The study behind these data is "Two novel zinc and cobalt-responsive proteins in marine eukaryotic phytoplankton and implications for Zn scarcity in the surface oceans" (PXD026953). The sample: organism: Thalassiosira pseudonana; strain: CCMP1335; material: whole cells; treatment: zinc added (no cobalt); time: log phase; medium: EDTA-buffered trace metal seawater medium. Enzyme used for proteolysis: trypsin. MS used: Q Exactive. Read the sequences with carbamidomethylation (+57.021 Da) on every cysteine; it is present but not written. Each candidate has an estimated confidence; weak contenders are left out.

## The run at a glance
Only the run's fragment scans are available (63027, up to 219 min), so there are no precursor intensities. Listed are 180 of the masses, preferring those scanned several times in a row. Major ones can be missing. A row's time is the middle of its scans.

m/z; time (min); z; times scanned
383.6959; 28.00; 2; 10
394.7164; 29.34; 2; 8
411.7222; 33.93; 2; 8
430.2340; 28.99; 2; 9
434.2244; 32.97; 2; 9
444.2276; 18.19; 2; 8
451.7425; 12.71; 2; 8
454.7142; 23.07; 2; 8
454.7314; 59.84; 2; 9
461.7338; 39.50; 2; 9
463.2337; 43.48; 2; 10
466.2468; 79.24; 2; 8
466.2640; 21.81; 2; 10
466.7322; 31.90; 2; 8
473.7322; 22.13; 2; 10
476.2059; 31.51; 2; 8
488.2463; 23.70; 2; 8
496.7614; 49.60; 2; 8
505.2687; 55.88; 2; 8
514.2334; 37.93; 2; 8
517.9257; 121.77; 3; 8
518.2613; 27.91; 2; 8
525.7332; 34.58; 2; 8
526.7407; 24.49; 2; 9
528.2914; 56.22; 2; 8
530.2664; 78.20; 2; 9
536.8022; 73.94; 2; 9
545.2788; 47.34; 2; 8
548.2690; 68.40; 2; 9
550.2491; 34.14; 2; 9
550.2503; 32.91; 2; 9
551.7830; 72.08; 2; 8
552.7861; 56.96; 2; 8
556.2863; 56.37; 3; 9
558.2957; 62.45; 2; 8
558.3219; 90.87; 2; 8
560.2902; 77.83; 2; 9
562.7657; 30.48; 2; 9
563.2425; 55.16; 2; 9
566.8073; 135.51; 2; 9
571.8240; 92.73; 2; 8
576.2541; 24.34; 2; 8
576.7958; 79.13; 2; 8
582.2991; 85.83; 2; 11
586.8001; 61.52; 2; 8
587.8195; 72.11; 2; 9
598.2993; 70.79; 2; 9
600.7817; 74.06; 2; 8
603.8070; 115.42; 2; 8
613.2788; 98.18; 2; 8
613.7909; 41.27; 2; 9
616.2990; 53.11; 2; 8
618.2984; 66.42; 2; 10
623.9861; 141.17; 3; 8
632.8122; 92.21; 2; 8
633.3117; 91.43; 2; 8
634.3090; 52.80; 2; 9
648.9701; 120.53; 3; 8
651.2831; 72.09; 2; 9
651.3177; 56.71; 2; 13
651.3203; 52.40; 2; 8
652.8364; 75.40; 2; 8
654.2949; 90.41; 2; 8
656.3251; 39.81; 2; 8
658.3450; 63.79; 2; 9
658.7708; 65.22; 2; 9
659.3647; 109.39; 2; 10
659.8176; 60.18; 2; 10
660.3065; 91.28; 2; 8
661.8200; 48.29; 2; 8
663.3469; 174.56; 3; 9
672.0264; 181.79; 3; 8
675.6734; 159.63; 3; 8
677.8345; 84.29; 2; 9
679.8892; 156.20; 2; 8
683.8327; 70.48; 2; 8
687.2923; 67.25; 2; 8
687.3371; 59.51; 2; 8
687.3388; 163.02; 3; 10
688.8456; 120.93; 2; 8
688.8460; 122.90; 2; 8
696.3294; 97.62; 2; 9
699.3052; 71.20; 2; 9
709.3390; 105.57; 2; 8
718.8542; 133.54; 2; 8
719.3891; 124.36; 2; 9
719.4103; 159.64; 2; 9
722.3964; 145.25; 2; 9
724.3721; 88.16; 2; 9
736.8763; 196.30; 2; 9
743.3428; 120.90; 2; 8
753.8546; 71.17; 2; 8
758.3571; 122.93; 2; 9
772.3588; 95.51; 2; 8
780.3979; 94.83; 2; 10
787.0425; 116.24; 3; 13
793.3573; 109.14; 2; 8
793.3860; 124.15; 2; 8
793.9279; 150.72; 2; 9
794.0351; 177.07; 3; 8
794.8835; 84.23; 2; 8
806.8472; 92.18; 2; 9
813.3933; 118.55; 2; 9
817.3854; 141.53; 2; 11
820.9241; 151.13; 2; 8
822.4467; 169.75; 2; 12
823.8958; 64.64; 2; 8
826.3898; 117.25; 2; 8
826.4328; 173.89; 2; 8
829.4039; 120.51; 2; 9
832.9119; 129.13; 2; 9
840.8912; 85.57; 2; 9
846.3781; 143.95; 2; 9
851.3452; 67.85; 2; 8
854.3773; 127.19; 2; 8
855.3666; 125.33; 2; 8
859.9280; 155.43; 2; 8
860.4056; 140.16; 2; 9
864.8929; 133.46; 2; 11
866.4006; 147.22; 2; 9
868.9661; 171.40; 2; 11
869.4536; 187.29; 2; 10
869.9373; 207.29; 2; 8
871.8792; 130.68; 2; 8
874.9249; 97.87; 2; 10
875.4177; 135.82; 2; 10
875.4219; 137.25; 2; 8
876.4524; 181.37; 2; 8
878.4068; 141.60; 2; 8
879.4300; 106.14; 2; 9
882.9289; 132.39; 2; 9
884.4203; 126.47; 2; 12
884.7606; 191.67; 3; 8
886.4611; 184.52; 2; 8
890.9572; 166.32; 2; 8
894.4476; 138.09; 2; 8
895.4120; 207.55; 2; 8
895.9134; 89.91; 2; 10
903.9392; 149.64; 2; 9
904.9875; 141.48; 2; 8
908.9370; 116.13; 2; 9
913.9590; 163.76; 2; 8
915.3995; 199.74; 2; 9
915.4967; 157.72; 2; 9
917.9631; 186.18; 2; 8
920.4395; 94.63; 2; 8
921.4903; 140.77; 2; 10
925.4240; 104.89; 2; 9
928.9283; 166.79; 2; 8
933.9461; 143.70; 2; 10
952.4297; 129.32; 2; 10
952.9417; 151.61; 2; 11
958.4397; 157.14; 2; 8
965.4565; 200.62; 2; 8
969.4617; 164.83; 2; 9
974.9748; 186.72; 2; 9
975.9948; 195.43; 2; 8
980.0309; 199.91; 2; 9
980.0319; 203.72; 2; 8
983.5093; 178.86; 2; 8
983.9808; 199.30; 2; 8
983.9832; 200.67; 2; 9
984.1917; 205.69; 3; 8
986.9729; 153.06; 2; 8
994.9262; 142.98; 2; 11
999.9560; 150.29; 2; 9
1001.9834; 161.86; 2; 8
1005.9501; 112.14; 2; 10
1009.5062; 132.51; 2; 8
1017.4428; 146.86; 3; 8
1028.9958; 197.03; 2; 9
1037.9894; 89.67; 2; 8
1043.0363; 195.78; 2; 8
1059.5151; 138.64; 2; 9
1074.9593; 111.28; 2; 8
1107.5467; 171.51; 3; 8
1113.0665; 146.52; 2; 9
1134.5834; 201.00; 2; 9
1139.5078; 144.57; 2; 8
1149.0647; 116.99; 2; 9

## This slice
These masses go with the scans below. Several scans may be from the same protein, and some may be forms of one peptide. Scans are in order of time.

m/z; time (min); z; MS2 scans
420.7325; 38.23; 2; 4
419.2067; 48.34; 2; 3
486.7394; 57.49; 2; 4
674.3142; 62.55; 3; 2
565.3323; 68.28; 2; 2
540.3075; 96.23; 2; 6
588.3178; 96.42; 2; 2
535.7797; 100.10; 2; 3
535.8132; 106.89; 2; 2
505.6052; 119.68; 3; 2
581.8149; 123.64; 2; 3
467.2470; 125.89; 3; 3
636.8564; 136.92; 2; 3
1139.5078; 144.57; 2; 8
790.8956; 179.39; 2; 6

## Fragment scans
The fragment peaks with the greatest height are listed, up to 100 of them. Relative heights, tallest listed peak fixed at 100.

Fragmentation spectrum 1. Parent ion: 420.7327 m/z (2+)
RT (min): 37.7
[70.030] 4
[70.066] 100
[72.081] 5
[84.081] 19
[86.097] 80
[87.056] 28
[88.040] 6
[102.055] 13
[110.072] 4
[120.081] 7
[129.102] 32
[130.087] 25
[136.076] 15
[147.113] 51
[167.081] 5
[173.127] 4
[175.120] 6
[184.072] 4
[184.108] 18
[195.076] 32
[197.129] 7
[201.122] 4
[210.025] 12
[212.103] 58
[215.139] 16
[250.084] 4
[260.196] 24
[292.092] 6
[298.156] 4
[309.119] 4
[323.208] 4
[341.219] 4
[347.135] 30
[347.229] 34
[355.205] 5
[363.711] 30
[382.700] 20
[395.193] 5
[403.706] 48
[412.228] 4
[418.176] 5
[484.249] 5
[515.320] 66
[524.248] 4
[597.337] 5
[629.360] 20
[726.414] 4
Suggested sequence: NPNPASIK [0.99]
Source protein: Photosystem I reaction center subunit II (psaD, A0T0T5, Thalassiosira pseudonana)
Ions assigned: 70.066 immonium P; 86.097 immonium L/I; 515.320 y5; 212.103 b2; 147.113 y1; 347.229 y3; 195.076 b2-NH3; 129.102 y1-H2O; 363.711 y7++; 87.056 a1; 130.087 y1-NH3; 260.196 y2; 629.360 y6; 84.081 immonium K-NH3; 184.108 a2; 726.414 y7; 309.119 b3-NH3; 201.122 y4-NH3++

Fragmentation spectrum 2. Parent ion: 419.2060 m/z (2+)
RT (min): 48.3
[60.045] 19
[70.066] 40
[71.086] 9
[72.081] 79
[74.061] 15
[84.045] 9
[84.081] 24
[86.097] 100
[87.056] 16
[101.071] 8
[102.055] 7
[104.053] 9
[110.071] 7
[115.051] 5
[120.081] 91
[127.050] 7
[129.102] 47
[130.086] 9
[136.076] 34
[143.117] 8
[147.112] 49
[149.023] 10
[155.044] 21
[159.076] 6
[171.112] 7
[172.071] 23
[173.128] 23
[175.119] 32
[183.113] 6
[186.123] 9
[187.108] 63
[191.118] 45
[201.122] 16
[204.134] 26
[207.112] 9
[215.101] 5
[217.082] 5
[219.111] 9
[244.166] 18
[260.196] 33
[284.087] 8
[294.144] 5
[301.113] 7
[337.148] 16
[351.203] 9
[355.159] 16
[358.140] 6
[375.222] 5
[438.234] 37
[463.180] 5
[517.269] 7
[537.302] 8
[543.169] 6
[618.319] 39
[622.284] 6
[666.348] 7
Suggested sequence: GNEVSFGK [0.90]
Source protein: Large ribosomal subunit protein uL16c (rpl16, A0T0Y0, Thalassiosira pseudonana)
Ions assigned: 120.081 immonium F; 72.081 immonium V; 187.108 y2-NH3; 147.112 y1; 129.102 y1-H2O; 438.234 y4; 204.134 y2; 84.081 immonium K-NH3; 172.071 b2; 155.044 b2-NH3; 60.045 immonium S; 87.056 immonium N; 186.123 y2-H2O; 130.086 y1-NH3; 351.203 y3; 84.045 immonium E-H2O; 537.302 y5; 284.087 b3-NH3; 102.055 immonium E; 666.348 y6; 301.113 b3

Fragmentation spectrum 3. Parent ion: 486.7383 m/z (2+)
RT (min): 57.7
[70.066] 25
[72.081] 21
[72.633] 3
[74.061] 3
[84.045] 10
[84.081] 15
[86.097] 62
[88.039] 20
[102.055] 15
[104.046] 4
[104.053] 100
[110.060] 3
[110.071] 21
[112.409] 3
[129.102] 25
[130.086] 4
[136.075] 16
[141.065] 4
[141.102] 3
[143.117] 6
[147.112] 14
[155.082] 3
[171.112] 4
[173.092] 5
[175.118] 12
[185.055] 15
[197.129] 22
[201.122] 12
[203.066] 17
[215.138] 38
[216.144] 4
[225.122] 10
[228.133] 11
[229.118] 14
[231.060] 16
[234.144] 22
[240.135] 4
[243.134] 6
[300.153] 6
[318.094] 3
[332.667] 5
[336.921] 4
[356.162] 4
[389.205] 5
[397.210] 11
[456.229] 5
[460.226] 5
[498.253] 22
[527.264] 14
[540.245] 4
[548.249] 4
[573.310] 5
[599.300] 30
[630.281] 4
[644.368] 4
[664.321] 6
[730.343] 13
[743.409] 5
Suggested sequence: ELMTTYSK [0.99]
Source protein: 60S acidic ribosomal protein P0 (THAPSDRAFT_25812, B8CG46, Thalassiosira pseudonana)
Ions assigned: 104.053 immonium M; 86.097 immonium L/I; 215.138 a2; 599.300 y5; 129.102 y1-H2O; 498.253 y4; 234.144 y2; 136.075 immonium Y; 102.055 a1; 84.081 immonium K-NH3; 147.112 y1; 730.343 y6; 397.210 y3; 84.045 immonium E-H2O; 225.122 b2-H2O; 300.153 y5++; 243.134 b2; 130.086 y1-NH3; 356.162 b3-H2O; 74.061 immonium T

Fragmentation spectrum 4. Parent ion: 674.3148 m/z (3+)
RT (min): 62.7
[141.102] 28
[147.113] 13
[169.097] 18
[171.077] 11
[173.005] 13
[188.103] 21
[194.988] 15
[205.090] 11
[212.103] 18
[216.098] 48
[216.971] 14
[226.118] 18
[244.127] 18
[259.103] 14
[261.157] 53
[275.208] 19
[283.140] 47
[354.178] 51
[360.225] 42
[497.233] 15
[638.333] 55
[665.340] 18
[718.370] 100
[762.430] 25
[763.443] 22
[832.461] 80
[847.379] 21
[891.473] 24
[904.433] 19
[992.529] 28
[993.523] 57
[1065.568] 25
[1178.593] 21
Suggested sequence: not identified
Part of the spectrum fits: APNATETTSLVNK/2 at m/z 673.35, with 147.113 y1; 169.097 b2; 261.157 y2; 283.140 b3; 354.178 b4; 360.225 y3; 762.430 y7; 891.473 y8; 992.529 y9

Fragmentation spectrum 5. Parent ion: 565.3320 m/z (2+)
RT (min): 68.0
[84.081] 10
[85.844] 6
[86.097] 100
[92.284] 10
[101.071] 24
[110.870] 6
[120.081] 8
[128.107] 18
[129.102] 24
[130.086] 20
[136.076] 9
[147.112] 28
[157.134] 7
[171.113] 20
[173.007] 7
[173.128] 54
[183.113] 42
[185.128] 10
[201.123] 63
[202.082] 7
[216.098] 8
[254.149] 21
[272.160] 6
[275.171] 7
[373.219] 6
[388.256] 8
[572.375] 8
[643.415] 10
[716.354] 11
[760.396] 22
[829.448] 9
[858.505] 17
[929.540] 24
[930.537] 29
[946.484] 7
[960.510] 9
Suggested sequence: VTASQAALLQK [0.99]
Source protein: 60S acidic ribosomal protein P0 (THAPSDRAFT_25812, B8CG46, Thalassiosira pseudonana)
Ions assigned: 86.097 immonium L/I; 201.123 b2; 173.128 a2; 183.113 b2-H2O; 147.112 y1; 929.540 y9; 101.071 immonium Q; 129.102 y1-H2O; 254.149 b3-H2O; 130.086 y1-NH3; 858.505 y8; 643.415 y6; 84.081 immonium K-NH3; 185.128 internal AL; 572.375 y5; 388.256 y3; 216.098 internal SQ; 157.134 internal AL-CO; 275.171 y2; 272.160 b3

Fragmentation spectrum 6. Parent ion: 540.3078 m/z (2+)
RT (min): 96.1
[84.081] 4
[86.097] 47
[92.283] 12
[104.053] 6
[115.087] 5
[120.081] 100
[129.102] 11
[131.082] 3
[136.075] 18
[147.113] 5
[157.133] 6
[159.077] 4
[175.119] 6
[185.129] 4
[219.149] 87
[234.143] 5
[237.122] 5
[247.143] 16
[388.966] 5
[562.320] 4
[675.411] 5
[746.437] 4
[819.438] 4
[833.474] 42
Suggested sequence: FVSALNTISK [0.99]
Source protein: 60S acidic ribosomal protein P0 (THAPSDRAFT_25812, B8CG46, Thalassiosira pseudonana)
Ions assigned: 120.081 immonium F; 219.149 a2; 86.097 immonium L/I; 833.474 y8; 247.143 b2; 129.102 y1-H2O; 157.133 internal AL-CO; 234.143 y2; 147.113 y1; 675.411 y6; 185.129 internal AL; 84.081 immonium K-NH3; 746.437 y7; 159.077 internal SA; 562.320 y5; 131.082 internal SA-CO

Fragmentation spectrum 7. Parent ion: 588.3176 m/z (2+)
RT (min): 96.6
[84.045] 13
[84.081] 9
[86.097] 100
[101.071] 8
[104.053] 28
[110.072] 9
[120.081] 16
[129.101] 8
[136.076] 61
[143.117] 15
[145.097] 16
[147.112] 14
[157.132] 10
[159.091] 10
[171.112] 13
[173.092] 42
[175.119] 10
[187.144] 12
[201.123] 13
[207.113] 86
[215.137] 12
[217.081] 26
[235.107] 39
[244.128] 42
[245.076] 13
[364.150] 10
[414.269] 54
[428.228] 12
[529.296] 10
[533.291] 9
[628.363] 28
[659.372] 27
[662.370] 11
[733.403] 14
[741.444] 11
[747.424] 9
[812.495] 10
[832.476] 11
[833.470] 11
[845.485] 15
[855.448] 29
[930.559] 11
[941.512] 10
Suggested sequence: AYEALVDPVAK [0.99]
Source protein: J domain-containing protein (THAPSDRAFT_26957, B8BTM0, Thalassiosira pseudonana)
Ions assigned: 86.097 immonium L/I; 207.113 a2; 136.076 immonium Y; 414.269 y4; 235.107 b2; 628.363 y6; 143.117 internal VA-CO; 147.112 y1; 84.045 immonium E-H2O; 171.112 internal VA; 201.123 y2-NH3; 741.444 y7; 364.150 b3; 529.296 y5; 84.081 immonium K-NH3; 129.101 y1-H2O

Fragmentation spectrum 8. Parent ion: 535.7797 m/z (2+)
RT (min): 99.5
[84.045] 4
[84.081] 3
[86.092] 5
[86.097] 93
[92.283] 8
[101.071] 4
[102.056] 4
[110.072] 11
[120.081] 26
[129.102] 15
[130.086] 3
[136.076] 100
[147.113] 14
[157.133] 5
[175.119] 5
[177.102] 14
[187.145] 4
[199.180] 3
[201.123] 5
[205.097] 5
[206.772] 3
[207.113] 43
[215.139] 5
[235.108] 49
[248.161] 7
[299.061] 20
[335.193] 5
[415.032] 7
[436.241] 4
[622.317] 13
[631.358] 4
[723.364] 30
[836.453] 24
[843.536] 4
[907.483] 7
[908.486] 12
Suggested sequence: YAITWTSTK [0.99]
Source protein: Photosystem I reaction center subunit II (psaD, A0T0T5, Thalassiosira pseudonana)
Ions assigned: 136.076 immonium Y; 86.097 immonium L/I; 235.108 b2; 207.113 a2; 723.364 y6; 836.453 y7; 129.102 y1-H2O; 147.113 y1; 622.317 y5; 248.161 y2; 907.483 y8; 335.193 y3; 215.139 internal IT; 436.241 y4; 187.145 internal IT-CO; 130.086 y1-NH3; 84.081 immonium K-NH3

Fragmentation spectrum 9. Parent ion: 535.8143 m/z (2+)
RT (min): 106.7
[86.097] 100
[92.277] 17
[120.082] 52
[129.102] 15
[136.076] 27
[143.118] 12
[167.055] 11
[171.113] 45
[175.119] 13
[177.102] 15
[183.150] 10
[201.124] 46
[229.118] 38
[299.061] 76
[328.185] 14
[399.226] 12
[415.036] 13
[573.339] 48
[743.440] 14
Suggested sequence: DIVAVPTSIR [0.85]
Source protein: ribose-5-phosphate isomerase (RPI2, B8BUF5, Thalassiosira pseudonana)
Ions assigned: 86.097 immonium L/I; 573.339 y5; 201.124 a2; 171.113 internal VA; 229.118 b2; 328.185 b3; 743.440 y7; 175.119 y1; 399.226 b4; 143.118 internal VA-CO

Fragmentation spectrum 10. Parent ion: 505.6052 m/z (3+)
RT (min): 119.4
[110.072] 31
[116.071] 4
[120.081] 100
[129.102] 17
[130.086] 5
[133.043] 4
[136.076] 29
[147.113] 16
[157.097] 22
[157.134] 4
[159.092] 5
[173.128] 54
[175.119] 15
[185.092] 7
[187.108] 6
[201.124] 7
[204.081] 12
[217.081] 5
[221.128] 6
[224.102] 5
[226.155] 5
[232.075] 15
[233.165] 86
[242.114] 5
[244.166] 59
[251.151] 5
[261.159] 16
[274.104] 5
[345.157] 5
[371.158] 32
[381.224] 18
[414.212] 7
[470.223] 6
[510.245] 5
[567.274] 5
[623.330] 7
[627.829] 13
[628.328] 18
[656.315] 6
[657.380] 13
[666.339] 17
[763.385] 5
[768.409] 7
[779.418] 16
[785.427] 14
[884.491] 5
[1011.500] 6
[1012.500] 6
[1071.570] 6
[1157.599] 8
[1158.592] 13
Suggested sequence: IFPSGEVQYLHPK [0.99]
Source protein: Photosystem I reaction center subunit II (psaD, A0T0T5, Thalassiosira pseudonana)
Ions assigned: 120.081 immonium F; 233.165 a2; 244.166 y2; 371.158 internal PSGE; 110.072 immonium H; 136.076 immonium Y; 157.097 internal PS-CO; 628.328 y11++ M+1; 381.224 y3; 129.102 y1-H2O; 147.113 y1; 261.159 b2; 785.427 y6; 657.380 y5; 627.829 y11++; 1157.599 y10; 768.409 y6-NH3; 185.092 internal PS; 414.212 internal YLH; 470.223 internal PSGEV; 242.114 internal PSG; 274.104 internal SGE; 226.155 y2-H2O; 884.491 y7; 130.086 y1-NH3; 251.151 internal LH; 224.102 internal PSG-H2O

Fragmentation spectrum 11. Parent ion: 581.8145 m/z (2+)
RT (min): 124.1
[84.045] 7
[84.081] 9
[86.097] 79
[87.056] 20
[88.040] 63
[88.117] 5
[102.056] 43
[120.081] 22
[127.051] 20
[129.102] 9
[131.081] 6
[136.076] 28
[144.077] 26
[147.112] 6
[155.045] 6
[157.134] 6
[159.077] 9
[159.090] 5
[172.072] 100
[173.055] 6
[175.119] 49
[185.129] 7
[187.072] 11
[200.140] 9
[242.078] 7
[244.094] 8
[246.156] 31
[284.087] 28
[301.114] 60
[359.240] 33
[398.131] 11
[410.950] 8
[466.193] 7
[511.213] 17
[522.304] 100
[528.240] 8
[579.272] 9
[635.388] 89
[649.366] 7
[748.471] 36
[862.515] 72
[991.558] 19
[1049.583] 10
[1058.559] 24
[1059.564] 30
Suggested sequence: NGENLLYLAR [0.99]
Source protein: Photosystem I reaction center subunit II (psaD, A0T0T5, Thalassiosira pseudonana)
Ions assigned: 172.072 b2; 522.304 y4; 635.388 y5; 86.097 immonium L/I; 862.515 y7; 301.114 b3; 175.119 y1; 102.056 immonium E; 748.471 y6; 359.240 y3; 246.156 y2; 284.087 b3-NH3; 136.076 immonium Y; 144.077 a2; 87.056 a1; 991.558 y8; 511.213 b5-NH3; 187.072 internal GE; 398.131 b4-NH3; 159.077 internal GE-CO; 528.240 b5; 244.094 internal EN; 84.045 immonium E-H2O; 185.129 internal LA; 155.045 b2-NH3; 157.134 internal LA-CO

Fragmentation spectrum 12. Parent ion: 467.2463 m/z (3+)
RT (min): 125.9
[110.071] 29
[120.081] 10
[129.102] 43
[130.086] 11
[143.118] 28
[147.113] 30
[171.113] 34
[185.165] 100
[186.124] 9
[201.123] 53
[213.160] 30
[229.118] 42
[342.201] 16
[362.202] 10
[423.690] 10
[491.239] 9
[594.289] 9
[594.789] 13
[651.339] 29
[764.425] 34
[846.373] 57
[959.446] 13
Suggested sequence: VLDLISHMESQK [0.85]
Source protein: Glyceraldehyde-3-phosphate dehydrogenase (gapC3, B8C247, Thalassiosira pseudonana)
Ions assigned: 185.165 a2; 846.373 y7; 201.123 internal IS; 129.102 y1-H2O; 229.118 internal LD; 213.160 b2; 147.113 y1; 110.071 immonium H; 342.201 internal LDL; 594.789 y10++ M+1; 959.446 y8; 130.086 y1-NH3; 362.202 y3; 423.690 y7++; 594.289 y10++; 491.239 y4

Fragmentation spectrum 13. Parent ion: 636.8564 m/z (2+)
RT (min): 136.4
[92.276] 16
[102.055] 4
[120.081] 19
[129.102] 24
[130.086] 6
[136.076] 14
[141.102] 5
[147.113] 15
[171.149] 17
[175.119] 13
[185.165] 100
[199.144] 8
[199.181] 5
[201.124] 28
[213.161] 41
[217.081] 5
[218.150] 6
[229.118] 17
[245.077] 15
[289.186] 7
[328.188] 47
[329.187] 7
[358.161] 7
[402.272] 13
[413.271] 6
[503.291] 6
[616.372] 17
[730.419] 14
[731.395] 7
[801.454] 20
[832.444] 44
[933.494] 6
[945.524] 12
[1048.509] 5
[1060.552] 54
Suggested sequence: VLDITDDVLAAK [0.99]
Source protein: 60S acidic ribosomal protein P0 (THAPSDRAFT_25812, B8CG46, Thalassiosira pseudonana)
Ions assigned: 185.165 a2; 1060.552 y10; 328.188 b3; 832.444 y8; 213.161 b2; 201.124 y2-NH3; 129.102 y1-H2O; 229.118 internal LD; 616.372 y6; 147.113 y1; 402.272 y4; 945.524 y9; 731.395 y7; 289.186 y3; 130.086 y1-NH3; 218.150 y2; 217.081 internal TD

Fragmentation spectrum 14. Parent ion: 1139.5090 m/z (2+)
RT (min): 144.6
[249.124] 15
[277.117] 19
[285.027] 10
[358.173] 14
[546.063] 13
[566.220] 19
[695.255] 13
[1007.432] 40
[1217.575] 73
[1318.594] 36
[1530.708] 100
Suggested sequence: EFVEENPDTPIAQLEACCR [0.90]
Source protein: 60S acidic ribosomal protein P0 (THAPSDRAFT_25812, B8CG46, Thalassiosira pseudonana)
Ions assigned: 1530.708 y13; 1217.575 y10; 1007.432 y8; 277.117 b2; 566.220 y4; 249.124 a2; 358.173 b3-H2O; 695.255 y5

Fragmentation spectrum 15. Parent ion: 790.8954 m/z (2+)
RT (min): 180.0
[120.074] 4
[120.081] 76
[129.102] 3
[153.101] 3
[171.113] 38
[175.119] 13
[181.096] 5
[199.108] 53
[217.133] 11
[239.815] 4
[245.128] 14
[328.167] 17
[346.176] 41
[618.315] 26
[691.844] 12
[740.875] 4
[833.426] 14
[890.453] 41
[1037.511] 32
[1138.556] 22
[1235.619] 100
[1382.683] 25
Suggested sequence: TPFPTFGGSTGGWLR [0.99]
Source protein: Photosystem I reaction center subunit II (psaD, A0T0T5, Thalassiosira pseudonana)
Ions assigned: 1235.619 y12; 120.081 immonium F; 199.108 b2; 346.176 b3; 890.453 y9; 171.113 a2; 1037.511 y10; 618.315 y12++; 1382.683 y13; 1138.556 y11; 328.167 b3-H2O; 833.426 y8; 245.128 internal PF; 175.119 y1; 691.844 y13++; 217.133 internal PF-CO; 181.096 b2-H2O

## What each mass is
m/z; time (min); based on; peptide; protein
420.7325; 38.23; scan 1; NPNPASIK; psaD
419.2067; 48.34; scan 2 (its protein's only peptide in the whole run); GNEVSFGK; rpl16 (rests on one peptide)
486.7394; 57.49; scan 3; ELMTTYSK; 60S acidic ribosomal protein P0 (B8CG46)
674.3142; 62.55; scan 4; unlabelled; -
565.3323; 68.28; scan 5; VTASQAALLQK; 60S acidic ribosomal protein P0 (B8CG46)
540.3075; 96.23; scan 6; FVSALNTISK; 60S acidic ribosomal protein P0 (B8CG46)
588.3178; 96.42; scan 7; AYEALVDPVAK; J domain-containing protein (B8BTM0)
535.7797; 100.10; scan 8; YAITWTSTK; psaD
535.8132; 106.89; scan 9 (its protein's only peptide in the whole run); DIVAVPTSIR; RPI2 (rests on one peptide)
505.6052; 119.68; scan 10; IFPSGEVQYLHPK; psaD
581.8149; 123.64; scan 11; NGENLLYLAR; psaD
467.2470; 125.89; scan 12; VLDLISHMESQK; gapC3
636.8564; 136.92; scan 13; VLDITDDVLAAK; 60S acidic ribosomal protein P0 (B8CG46)
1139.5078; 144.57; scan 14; EFVEENPDTPIAQLEACCR; 60S acidic ribosomal protein P0 (B8CG46)
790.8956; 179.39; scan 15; TPFPTFGGSTGGWLR; psaD

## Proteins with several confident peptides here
- Scans 1, 8, 10, 11 and 15: 5 peptides of Photosystem I reaction center subunit II (psaD, A0T0T5, Thalassiosira pseudonana). These scans cover residues 7-21, 29-37, 53-62, 86-98 and 123-130 of its 139 residues.
- Scans 3, 5, 6, 13 and 14: 5 peptides of 60S acidic ribosomal protein P0 (THAPSDRAFT_25812, B8CG46, Thalassiosira pseudonana). These scans cover residues 17-24, 65-83, 167-177 and 203-224 of its 323 residues.